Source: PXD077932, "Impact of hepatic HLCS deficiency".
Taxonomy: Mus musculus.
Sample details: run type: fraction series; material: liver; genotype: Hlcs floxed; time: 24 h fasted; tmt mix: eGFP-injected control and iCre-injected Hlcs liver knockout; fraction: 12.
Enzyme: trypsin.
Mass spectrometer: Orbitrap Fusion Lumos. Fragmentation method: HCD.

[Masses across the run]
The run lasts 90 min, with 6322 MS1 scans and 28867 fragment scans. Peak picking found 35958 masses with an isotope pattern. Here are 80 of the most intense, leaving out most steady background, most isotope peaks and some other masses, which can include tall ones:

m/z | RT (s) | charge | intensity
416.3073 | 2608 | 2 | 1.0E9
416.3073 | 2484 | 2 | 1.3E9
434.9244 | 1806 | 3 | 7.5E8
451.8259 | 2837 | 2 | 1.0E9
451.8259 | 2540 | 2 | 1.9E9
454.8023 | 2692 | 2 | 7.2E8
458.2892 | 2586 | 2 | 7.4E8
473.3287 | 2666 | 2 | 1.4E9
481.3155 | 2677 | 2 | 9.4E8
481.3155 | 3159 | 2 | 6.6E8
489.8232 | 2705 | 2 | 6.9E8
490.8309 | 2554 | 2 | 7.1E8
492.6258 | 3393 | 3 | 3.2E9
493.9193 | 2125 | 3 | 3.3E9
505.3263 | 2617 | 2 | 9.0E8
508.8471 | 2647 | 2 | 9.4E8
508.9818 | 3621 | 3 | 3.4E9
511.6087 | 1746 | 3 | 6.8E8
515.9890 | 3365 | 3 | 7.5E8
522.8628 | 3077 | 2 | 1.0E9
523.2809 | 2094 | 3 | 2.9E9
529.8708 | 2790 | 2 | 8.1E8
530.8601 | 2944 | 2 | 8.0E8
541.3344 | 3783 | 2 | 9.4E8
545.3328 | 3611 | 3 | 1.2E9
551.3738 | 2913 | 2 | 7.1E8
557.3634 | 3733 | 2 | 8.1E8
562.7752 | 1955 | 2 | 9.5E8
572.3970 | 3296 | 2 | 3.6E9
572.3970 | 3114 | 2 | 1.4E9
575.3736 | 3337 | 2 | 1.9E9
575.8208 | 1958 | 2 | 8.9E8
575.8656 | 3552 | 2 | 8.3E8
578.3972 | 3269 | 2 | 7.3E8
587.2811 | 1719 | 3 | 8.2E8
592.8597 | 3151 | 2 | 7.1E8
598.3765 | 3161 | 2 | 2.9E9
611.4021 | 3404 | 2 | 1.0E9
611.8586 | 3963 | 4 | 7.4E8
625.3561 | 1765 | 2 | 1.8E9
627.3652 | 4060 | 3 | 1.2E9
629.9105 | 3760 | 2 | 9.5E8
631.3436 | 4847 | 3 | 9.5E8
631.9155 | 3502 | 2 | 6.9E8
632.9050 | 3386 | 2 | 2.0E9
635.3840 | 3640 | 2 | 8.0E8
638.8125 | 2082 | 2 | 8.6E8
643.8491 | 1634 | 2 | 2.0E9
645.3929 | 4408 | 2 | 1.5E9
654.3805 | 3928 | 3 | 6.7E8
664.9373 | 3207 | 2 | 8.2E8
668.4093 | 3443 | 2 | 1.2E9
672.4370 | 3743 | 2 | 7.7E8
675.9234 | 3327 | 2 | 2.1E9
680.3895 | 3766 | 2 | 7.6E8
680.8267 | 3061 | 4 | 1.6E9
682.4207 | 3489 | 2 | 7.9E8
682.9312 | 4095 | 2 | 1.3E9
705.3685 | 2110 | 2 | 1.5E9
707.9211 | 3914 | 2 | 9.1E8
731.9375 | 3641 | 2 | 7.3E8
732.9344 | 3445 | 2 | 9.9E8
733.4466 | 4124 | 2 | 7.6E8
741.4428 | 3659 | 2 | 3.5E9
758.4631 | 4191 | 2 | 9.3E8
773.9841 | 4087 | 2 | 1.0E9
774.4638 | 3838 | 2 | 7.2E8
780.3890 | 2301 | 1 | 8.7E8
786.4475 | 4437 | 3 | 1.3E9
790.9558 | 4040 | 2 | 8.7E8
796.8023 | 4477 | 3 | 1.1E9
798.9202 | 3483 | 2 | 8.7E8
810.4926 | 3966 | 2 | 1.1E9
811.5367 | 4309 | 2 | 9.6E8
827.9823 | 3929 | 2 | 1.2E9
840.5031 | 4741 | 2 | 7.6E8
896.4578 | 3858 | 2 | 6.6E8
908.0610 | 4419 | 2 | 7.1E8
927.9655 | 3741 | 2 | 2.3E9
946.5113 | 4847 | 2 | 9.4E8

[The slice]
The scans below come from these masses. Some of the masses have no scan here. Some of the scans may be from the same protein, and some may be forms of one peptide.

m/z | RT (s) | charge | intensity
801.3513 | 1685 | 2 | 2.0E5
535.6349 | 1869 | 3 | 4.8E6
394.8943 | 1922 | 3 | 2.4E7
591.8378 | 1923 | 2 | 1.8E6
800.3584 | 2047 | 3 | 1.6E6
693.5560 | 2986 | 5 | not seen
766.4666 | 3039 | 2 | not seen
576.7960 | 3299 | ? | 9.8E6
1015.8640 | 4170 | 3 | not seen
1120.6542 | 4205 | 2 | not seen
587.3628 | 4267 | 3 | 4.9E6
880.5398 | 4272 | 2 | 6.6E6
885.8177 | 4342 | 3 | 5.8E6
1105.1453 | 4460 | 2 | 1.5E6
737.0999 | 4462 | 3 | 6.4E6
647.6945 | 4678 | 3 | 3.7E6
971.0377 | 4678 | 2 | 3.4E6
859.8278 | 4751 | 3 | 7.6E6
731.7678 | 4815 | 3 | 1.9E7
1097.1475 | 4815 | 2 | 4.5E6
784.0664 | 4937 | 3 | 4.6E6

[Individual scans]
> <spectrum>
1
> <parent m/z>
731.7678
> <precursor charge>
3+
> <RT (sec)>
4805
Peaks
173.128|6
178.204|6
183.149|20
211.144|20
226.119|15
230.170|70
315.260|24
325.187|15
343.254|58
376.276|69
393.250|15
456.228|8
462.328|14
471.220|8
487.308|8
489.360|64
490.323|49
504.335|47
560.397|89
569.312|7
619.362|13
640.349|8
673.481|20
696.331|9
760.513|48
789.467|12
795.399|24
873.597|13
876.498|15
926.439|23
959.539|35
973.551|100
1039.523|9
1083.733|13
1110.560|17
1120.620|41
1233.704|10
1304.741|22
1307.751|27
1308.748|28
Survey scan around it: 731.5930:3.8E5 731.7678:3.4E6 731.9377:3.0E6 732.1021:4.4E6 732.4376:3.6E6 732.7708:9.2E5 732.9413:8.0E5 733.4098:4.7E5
Suggested sequence: INQDPQVMLAPLISIALK(+229.16) (99%)
From: Phosphoglucomutase-1 (Pgm1, Q9D0F9)
Peak assignments: 230.170 cleaved tag; 325.187 internal PQV; 376.276 y(1); 456.228 internal PQVM; 471.220 b(4); 489.360 y(2); 560.397 y(3); 569.312 internal PQVML; 640.349 internal PQVMLA; 673.481 y(4); 696.331 b(6); 760.513 y(5); 795.399 b(7); 873.597 y(6); 926.439 b(8); 1039.523 b(9); 1083.733 y(8); 1110.560 b(10)

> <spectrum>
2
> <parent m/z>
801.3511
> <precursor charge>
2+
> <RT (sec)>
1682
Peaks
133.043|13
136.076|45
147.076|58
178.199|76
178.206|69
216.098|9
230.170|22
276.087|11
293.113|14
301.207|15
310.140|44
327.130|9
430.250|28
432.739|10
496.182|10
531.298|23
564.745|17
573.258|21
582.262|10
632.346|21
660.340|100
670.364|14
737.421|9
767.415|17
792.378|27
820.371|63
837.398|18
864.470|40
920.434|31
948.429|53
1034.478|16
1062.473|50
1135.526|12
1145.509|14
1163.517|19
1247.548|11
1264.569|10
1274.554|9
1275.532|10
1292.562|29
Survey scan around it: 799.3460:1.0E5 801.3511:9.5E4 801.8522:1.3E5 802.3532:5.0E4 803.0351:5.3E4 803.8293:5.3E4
Suggested sequence: (+229.16)-AETEC(+57.02)QNTEYQ (99%)
From: Keratin, type I cytoskeletal 10 (KRT10, P13645, Homo sapiens) (or a close relative), a common contaminant
Peak assignments: 133.043 immonium C(cam); 136.076 immonium Y; 147.076 y(1); 216.098 internal NT; 230.170 cleaved tag; 293.113 y(2)-NH3; 301.207 b(1); 310.140 y(2); 430.250 b(2); 531.298 b(3); 632.346 a(4); 660.340 b(4); 792.378 a(5); 820.371 b(5); 920.434 a(6); 948.429 b(6); 1034.478 a(7); 1062.473 b(7); 1135.526 a(8); 1145.509 b(8)-H2O; 1163.517 b(8); 1264.569 a(9); 1274.554 b(9)-H2O; 1275.532 b(9)-NH3; 1292.562 b(9)

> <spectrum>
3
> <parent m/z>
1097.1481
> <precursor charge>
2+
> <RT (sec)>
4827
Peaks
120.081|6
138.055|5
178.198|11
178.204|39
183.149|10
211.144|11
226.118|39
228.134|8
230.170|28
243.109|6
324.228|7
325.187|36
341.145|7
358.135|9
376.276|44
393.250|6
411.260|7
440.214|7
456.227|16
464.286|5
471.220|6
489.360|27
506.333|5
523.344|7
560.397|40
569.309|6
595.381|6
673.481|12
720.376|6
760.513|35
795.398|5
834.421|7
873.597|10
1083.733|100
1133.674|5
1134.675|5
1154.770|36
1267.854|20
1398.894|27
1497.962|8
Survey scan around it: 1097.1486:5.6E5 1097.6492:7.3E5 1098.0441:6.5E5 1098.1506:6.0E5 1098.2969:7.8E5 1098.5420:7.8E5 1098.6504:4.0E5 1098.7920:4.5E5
The same neutral mass as scan 1, in a different charge state and at about the same time. Shared peaks include that scan's b(7), y(1), y(2), y(3), y(4), y(5), y(6) and y(8).
Suggested sequence: INQDPQVMLAPLISIALK(+229.16) (99%)
From: Phosphoglucomutase-1 (Pgm1, Q9D0F9)
Peak assignments: 183.149 internal PL-CO; 211.144 internal PL; 226.118 internal PQ; 228.134 b(2); 230.170 cleaved tag; 243.109 internal NQ; 324.228 internal PLI; 325.187 internal PQV; 341.145 internal QDP; 358.135 internal NQD; 376.276 y(1); 411.260 internal PLIS; 440.214 internal DPQV; 456.227 internal PQVM; 471.220 b(4); 489.360 y(2); 560.397 y(3); 569.309 internal PQVML; 595.381 internal PLISIA; 673.481 y(4); 760.513 y(5); 795.398 b(7); 873.597 y(6); 1083.733 y(8); 1154.770 y(9); 1267.854 y(10); 1398.894 y(11); 1497.962 y(12)

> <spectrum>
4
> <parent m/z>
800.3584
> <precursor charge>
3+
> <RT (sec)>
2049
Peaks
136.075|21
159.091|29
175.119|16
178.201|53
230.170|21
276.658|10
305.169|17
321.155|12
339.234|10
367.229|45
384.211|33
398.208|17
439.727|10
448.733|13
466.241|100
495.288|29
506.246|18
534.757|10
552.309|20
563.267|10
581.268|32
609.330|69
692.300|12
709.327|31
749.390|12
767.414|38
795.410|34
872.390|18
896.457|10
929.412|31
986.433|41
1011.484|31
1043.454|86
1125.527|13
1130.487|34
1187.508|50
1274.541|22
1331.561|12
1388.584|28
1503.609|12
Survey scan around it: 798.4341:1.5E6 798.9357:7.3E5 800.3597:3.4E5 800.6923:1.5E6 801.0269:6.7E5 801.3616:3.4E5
Suggested sequence: (+229.16)-HQGGWTDGGSGSGGGYQDGAYR (99%)
From: Protein FAM98A (Fam98a, Q3TJZ6)
Peak assignments: 136.075 immonium Y; 159.091 immonium W; 175.119 y(1); 230.170 cleaved tag; 276.658 b(3)^2; 305.169 b(4)^2; 321.155 y(2)-NH3; 339.234 a(1); 367.229 b(1); 398.208 b(5)^2; 439.727 b(6)-H2O^2; 448.733 b(6)^2; 466.241 y(4); 495.288 b(2); 506.246 b(7)^2; 534.757 b(8)^2; 552.309 b(3); 563.267 b(9)^2; 581.268 y(5); 609.330 b(4); 692.300 y(6)-NH3; 709.327 y(6); 767.414 a(5); 795.410 b(5); 872.390 y(7); 896.457 b(6); 929.412 y(8); 986.433 y(9); 1011.484 b(7); 1043.454 y(10); 1125.527 b(9); 1130.487 y(11); 1187.508 y(12); 1274.541 y(13); 1331.561 y(14); 1388.584 y(15); 1503.609 y(16)

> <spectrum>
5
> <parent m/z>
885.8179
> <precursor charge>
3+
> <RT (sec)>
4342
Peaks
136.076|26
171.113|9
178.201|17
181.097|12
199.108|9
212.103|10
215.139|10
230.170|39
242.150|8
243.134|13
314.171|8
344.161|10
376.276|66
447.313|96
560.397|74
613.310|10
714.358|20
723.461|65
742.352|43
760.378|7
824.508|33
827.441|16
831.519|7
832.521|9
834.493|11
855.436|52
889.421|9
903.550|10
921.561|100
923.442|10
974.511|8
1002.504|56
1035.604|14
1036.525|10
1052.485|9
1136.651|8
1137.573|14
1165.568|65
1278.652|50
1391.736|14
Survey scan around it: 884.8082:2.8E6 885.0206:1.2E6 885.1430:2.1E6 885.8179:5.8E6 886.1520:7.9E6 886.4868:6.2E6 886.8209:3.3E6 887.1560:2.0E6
Suggested sequence: LEAYQHLFYLLQTNPTYLAK(+229.16) (99%)
From: Ras GTPase-activating-like protein IQGAP1 (Iqgap1, Q9JKF1)
Peak assignments: 136.076 immonium Y; 171.113 internal PT-CO; 181.097 internal PT-H2O; 199.108 internal PT; 212.103 internal NP; 215.139 a(2); 230.170 cleaved tag; 242.150 internal LQ; 243.134 b(2); 314.171 b(3); 376.276 y(1); 447.313 y(2); 560.397 y(3); 714.358 a(6); 723.461 y(4); 742.352 b(6); 824.508 y(5); 827.441 a(7); 855.436 b(7); 903.550 y(6)-H2O; 921.561 y(6); 974.511 a(8); 1002.504 b(8); 1035.604 y(7); 1136.651 y(8); 1137.573 a(9); 1165.568 b(9); 1278.652 b(10); 1391.736 b(11)

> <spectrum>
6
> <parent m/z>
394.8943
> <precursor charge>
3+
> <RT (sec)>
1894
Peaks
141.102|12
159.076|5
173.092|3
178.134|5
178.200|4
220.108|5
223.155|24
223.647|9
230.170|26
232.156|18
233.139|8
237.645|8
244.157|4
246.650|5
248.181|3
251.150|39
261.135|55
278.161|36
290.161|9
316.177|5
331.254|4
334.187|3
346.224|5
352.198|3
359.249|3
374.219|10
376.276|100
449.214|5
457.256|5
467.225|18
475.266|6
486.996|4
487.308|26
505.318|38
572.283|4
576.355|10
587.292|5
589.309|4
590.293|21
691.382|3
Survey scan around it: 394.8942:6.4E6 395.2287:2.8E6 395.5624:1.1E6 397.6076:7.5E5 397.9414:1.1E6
Suggested sequence: LHQLDAEK(+229.16) (98%)
From: Tripeptidyl-peptidase 2 (Tpp2, Q64514)
Peak assignments: 223.155 a(2); 230.170 cleaved tag; 233.139 b(2)-H2O; 237.645 b(4)-H2O^2; 244.157 y(2)-H2O^2; 246.650 b(4)^2; 251.150 b(2); 359.249 y(1)-NH3; 376.276 y(1); 475.266 b(4)-NH3; 487.308 y(2)-H2O; 505.318 y(2); 576.355 y(3); 589.309 b(5)-H2O; 590.293 b(5)-NH3; 691.382 y(4)

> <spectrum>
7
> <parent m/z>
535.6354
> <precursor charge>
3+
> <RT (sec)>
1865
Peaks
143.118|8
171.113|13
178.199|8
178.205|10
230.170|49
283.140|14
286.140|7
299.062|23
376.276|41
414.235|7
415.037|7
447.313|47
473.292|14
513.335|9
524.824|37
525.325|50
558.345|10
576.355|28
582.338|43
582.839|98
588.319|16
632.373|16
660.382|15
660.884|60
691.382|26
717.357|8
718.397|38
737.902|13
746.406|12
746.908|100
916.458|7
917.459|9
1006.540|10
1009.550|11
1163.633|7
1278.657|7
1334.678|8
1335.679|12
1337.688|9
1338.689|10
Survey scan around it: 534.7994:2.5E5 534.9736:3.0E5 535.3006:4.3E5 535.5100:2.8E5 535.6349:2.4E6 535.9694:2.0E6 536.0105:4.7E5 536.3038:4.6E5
Suggested sequence: LGDGVDK(+229.16)DEAK(+229.16) (99%)
From: Cytochrome c oxidase assembly factor 7 (Coa7, Q921H9)
Peak assignments: 143.118 a(2); 171.113 b(2); 230.170 cleaved tag; 286.140 b(3); 376.276 y(1); 447.313 y(2); 524.824 y(5)^2; 558.345 y(3)-H2O; 576.355 y(3); 582.338 y(6)^2; 588.319 internal DK(+229.16)D; 660.382 y(8)^2; 691.382 y(4); 717.357 internal DK(+229.16)DE; 746.406 y(10)^2

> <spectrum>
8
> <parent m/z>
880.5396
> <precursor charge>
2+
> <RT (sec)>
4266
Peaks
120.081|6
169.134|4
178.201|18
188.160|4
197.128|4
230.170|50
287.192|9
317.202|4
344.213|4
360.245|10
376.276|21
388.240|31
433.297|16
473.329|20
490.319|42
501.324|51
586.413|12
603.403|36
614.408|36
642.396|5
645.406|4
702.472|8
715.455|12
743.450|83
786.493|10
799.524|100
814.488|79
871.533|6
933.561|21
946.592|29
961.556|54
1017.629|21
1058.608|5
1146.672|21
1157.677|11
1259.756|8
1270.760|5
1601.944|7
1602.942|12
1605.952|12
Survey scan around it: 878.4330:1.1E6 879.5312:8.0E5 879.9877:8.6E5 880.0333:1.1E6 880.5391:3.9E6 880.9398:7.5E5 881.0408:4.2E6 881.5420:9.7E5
Suggested sequence: (+229.16)-GTLIEAFPVLGGK(+229.16) (99%)
From: Tripeptidyl-peptidase 2 (Tpp2, Q64514)
Peak assignments: 120.081 immonium F; 169.134 internal PV-CO; 197.128 internal PV; 230.170 cleaved tag; 287.192 b(1); 360.245 a(2); 376.276 y(1); 388.240 b(2); 433.297 y(2); 473.329 a(3); 490.319 y(3); 501.324 b(3); 586.413 a(4); 603.403 y(4); 614.408 b(4); 702.472 y(5); 715.455 a(5); 743.450 b(5); 786.493 a(6); 799.524 y(6); 814.488 b(6); 871.533 parent-H2O^2; 933.561 a(7); 946.592 y(7); 961.556 b(7); 1017.629 y(8); 1058.608 b(8); 1146.672 y(9); 1157.677 b(9); 1259.756 y(10); 1270.760 b(10)

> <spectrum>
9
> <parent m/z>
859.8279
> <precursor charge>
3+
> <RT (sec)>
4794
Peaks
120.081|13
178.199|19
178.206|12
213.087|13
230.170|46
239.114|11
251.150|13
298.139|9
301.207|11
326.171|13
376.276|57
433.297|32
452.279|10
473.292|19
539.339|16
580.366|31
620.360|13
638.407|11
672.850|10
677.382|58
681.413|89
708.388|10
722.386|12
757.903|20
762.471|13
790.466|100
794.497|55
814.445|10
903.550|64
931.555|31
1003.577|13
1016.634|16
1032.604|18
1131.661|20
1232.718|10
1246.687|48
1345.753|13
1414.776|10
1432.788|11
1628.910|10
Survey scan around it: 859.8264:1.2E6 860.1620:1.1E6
Suggested sequence: (+229.16)-AATFGLILDDVSLTHLTFGK(+229.16) (99%)
From: Prohibitin 1 (Phb1, P67778)
Peak assignments: 120.081 immonium F; 230.170 cleaved tag; 239.114 internal TH; 251.150 internal HL; 301.207 b(1); 376.276 y(1); 433.297 y(2); 473.292 b(3); 580.366 y(3); 620.360 b(4); 677.382 b(5); 681.413 y(4); 762.471 a(6); 790.466 b(6); 794.497 y(5); 903.550 b(7); 931.555 y(6); 1016.634 b(8); 1032.604 y(7); 1131.661 b(9); 1232.718 y(9); 1246.687 b(10); 1345.753 b(11); 1414.776 b(12)-H2O; 1432.788 b(12); 1628.910 b(14)-H2O

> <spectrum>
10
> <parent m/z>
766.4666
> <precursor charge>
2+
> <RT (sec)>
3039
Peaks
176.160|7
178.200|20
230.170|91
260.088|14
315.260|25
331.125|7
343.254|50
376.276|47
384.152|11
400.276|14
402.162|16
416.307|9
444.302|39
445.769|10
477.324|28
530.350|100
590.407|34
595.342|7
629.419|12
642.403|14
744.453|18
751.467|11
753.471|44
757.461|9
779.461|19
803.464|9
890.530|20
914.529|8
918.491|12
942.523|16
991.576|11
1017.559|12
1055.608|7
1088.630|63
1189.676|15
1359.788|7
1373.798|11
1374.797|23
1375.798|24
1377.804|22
Suggested sequence: (+229.16)-LTPTHYLTK(+229.16) (99%)
From: Dolichyl-diphosphooligosaccharide--protein glycosyltransferase subunit 2 (Rpn2, Q9DBG6)
Peak assignments: 230.170 cleaved tag; 315.260 a(1); 343.254 b(1); 376.276 y(1); 416.307 a(2); 444.302 b(2); 445.769 y(5)^2; 477.324 y(2); 590.407 y(3); 595.342 y(8)^2; 642.403 b(4); 751.467 a(5); 753.471 y(4); 757.461 parent-H2O^2; 779.461 b(5); 890.530 y(5); 914.529 a(6); 942.523 b(6); 991.576 y(6); 1055.608 b(7); 1088.630 y(7); 1189.676 y(8)

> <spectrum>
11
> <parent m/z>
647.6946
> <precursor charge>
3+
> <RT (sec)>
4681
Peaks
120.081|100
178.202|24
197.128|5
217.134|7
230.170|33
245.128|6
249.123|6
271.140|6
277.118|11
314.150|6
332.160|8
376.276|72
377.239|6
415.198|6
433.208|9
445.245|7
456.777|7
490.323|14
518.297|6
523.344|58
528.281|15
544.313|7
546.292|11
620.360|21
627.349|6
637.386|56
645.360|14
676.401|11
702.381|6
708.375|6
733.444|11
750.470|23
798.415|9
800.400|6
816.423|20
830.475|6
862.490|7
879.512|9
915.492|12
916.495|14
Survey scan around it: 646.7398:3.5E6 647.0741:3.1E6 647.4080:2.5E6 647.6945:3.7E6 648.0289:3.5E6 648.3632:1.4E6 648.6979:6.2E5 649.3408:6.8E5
Suggested sequence: TPFSLVGNVFELNFK(+229.16) (99%)
From: Dolichyl-diphosphooligosaccharide--protein glycosyltransferase subunit 2 (Rpn2, Q9DBG6)
Peak assignments: 120.081 immonium F; 217.134 internal PF-CO; 230.170 cleaved tag; 245.128 internal PF; 249.123 internal FE-CO; 271.140 internal VGN; 277.118 internal FE; 314.150 internal PFS-H2O; 332.160 internal PFS; 376.276 y(1); 415.198 b(4)-H2O; 433.208 b(4); 445.245 internal PFSL; 518.297 a(5); 523.344 y(2); 528.281 b(5)-H2O; 544.313 internal PFSLV; 546.292 b(5); 627.349 b(6)-H2O; 637.386 y(3); 645.360 b(6); 702.381 b(7); 733.444 y(4)-NH3; 750.470 y(4); 798.415 b(8)-H2O; 816.423 b(8); 862.490 y(5)-NH3; 879.512 y(5); 915.492 b(9); 916.495 b(9)+i

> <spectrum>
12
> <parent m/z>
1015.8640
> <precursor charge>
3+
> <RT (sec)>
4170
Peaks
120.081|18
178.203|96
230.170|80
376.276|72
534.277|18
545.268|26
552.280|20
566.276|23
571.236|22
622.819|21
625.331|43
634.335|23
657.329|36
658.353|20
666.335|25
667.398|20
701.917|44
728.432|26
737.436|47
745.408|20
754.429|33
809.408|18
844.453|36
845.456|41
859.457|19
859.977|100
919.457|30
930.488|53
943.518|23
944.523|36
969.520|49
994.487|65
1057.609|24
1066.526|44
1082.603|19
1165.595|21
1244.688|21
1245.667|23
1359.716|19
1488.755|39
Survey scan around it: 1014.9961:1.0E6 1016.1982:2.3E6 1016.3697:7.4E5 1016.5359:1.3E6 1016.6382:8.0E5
Suggested sequence: (+229.16)-M(+15.99)FLGDNAHLSIINEYLSQSYQK(+229.16) (99%)
From: Ras GTPase-activating-like protein IQGAP1 (Iqgap1, Q9JKF1)
Peak assignments: 120.081 immonium F; 230.170 cleaved tag; 376.276 y(1); 566.276 b(8)^2; 622.819 b(9)^2; 657.329 b(10)-H2O^2; 666.335 b(10)^2; 667.398 y(3); 745.408 b(5)-CH4SO; 754.429 y(4); 809.408 b(5); 859.457 b(6)-CH4SO; 930.488 b(7)-CH4SO; 969.520 y(6); 994.487 b(7); 1082.603 y(7); 1245.667 y(8); 1488.755 y(10)

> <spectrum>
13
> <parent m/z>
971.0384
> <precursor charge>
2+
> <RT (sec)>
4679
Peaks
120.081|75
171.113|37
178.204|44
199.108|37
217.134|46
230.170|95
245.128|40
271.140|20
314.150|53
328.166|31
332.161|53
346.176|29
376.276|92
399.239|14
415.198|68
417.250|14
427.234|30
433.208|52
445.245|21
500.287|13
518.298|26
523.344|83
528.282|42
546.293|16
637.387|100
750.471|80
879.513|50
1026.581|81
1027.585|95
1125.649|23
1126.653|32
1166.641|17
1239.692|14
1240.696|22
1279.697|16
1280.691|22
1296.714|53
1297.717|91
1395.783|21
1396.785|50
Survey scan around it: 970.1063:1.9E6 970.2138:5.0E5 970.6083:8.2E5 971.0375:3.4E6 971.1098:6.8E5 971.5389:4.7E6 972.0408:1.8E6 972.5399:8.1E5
The same neutral mass as scan 11, in a different charge state and at about the same time. The peaks in common include that scan's b(4), b(5), y(1), y(2), y(3), y(4) and y(5).
Suggested sequence: TPFSLVGNVFELNFK(+229.16) (99%)
From: Dolichyl-diphosphooligosaccharide--protein glycosyltransferase subunit 2 (Rpn2, Q9DBG6)
Peak assignments: 120.081 immonium F; 171.113 a(2); 199.108 b(2); 217.134 internal PF-CO; 230.170 cleaved tag; 245.128 internal PF; 271.140 internal VGN; 314.150 internal PFS-H2O; 328.166 b(3)-H2O; 332.161 internal PFS; 346.176 b(3); 376.276 y(1); 415.198 b(4)-H2O; 433.208 b(4); 445.245 internal PFSL; 518.298 a(5); 523.344 y(2); 528.282 b(5)-H2O; 546.293 b(5); 637.387 y(3); 750.471 y(4); 879.513 y(5); 1026.581 y(6); 1027.585 y(6)+i; 1125.649 y(7); 1126.653 y(7)+i; 1239.692 y(8); 1279.697 y(9)-NH3; 1280.691 y(9)-NH3+i; 1296.714 y(9); 1395.783 y(10)

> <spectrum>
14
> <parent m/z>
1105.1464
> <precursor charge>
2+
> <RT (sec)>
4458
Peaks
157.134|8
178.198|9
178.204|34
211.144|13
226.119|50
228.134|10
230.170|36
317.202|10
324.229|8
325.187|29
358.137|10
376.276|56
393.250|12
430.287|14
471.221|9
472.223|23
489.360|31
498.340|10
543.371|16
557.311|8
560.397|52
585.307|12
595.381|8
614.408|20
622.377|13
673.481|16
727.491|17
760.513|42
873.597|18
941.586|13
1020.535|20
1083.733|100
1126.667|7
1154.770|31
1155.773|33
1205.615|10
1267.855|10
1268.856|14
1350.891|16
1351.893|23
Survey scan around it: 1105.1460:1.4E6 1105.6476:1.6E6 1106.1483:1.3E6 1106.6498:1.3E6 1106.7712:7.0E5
Against scan 3, the neutral mass is about 16.00 Da heavier. The peaks in common include that scan's y(2), y(3), y(4), y(5), y(6), y(8), y(9) and y(10).
Suggested sequence: INQDPQVM(+15.99)LAPLISIALK(+229.16) (98%)
From: Phosphoglucomutase-1 (Pgm1, Q9D0F9)
Peak assignments: 211.144 internal PL; 226.119 internal PQ; 228.134 b(2); 230.170 cleaved tag; 324.229 internal PLI; 325.187 internal PQV; 358.137 internal NQD; 376.276 y(1); 471.221 b(4); 472.223 internal PQVM(+15.99); 489.360 y(2); 543.371 y(3)-NH3; 560.397 y(3); 585.307 internal PQVM(+15.99)L; 595.381 internal PLISIA; 673.481 y(4); 760.513 y(5); 873.597 y(6); 1083.733 y(8); 1154.770 y(9); 1155.773 y(9)+i; 1267.855 y(10); 1268.856 y(10)+i; 1350.891 y(11)-CH4SO; 1351.893 y(11)-CH4SO+i

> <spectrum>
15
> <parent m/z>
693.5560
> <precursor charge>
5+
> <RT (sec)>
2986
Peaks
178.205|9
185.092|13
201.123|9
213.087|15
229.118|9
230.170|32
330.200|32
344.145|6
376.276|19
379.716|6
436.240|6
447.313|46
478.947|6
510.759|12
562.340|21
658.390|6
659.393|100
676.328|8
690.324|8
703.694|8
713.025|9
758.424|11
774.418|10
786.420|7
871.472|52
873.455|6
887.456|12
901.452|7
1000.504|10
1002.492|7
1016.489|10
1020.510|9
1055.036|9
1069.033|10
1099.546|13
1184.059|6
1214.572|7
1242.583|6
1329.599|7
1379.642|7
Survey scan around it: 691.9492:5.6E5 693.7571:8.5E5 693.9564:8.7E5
Suggested sequence: no confident match

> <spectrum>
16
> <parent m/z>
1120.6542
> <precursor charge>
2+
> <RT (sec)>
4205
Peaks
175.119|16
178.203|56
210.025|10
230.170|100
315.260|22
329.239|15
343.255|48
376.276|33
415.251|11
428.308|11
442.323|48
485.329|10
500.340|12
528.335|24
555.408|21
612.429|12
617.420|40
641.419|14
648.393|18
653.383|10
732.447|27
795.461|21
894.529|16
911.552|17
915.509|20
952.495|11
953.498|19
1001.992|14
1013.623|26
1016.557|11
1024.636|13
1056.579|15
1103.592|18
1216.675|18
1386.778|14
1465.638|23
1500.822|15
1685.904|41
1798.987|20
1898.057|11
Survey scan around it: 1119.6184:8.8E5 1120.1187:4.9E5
Suggested sequence: (+229.16)-LVIGQNGILSTPAVSC(+57.02)IIR (99%)
From: Phosphoglucomutase-1 (Pgm1, Q9D0F9)
Peak assignments: 175.119 y(1); 230.170 cleaved tag; 315.260 a(1); 343.255 b(1); 442.323 b(2); 555.408 b(3); 612.429 b(4); 894.529 b(7)-NH3; 911.552 b(7); 915.509 y(8); 1016.557 y(9); 1024.636 b(8); 1103.592 y(10); 1216.675 y(11); 1386.778 y(13); 1500.822 y(14); 1685.904 y(16); 1798.987 y(17); 1898.057 y(18)

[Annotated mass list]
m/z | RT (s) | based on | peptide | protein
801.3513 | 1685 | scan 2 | (+229.16)-AETEC(+57.02)QNTEYQ | KRT10 of Homo sapiens (or a close relative), a contaminant
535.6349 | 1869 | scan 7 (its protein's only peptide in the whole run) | LGDGVDK(+229.16)DEAK(+229.16) | Coa7 (rests on one peptide)
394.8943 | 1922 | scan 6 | LHQLDAEK(+229.16) | Tpp2
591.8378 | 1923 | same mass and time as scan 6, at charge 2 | LHQLDAEK(+229.16) | Tpp2
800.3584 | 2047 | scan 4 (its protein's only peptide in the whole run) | (+229.16)-HQGGWTDGGSGSGGGYQDGAYR | Fam98a (rests on one peptide)
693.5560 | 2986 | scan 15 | no label | -
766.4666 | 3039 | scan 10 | (+229.16)-LTPTHYLTK(+229.16) | Rpn2
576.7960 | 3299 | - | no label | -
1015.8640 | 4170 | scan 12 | (+229.16)-M(+15.99)FLGDNAHLSIINEYLSQSYQK(+229.16) | Iqgap1
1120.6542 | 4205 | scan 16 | (+229.16)-LVIGQNGILSTPAVSC(+57.02)IIR | Pgm1
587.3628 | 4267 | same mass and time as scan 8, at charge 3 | (+229.16)-GTLIEAFPVLGGK(+229.16) | Tpp2
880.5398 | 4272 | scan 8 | (+229.16)-GTLIEAFPVLGGK(+229.16) | Tpp2
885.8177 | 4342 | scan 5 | LEAYQHLFYLLQTNPTYLAK(+229.16) | Iqgap1
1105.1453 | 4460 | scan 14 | INQDPQVM(+15.99)LAPLISIALK(+229.16) | Pgm1
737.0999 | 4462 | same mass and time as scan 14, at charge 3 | INQDPQVM(+15.99)LAPLISIALK(+229.16) | Pgm1
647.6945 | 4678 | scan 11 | TPFSLVGNVFELNFK(+229.16) | Rpn2
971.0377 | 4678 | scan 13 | TPFSLVGNVFELNFK(+229.16) | Rpn2
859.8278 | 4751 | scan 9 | (+229.16)-AATFGLILDDVSLTHLTFGK(+229.16) | Phb1
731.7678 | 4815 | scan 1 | INQDPQVMLAPLISIALK(+229.16) | Pgm1
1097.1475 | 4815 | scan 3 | INQDPQVMLAPLISIALK(+229.16) | Pgm1
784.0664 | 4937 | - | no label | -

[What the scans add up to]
- Scans 1, 3, 14 and 16: 2 peptides of Phosphoglucomutase-1 (Pgm1, Q9D0F9). These scans cover residues 86-104 and 528-545 of its 562 residues.
- Scans 5 and 12: 2 peptides of Ras GTPase-activating-like protein IQGAP1 (Iqgap1, Q9JKF1). These scans cover residues 969-988 and 1240-1261 of its 1657 residues.
- Scans 6 and 8: 2 peptides of Tripeptidyl-peptidase 2 (Tpp2, Q64514). These scans cover residues 716-728 and 1073-1080 of its 1262 residues.
- Scans 10, 11 and 13: 2 peptides of Dolichyl-diphosphooligosaccharide--protein glycosyltransferase subunit 2 (Rpn2, Q9DBG6). These scans cover residues 23-31 and 323-337 of its 631 residues.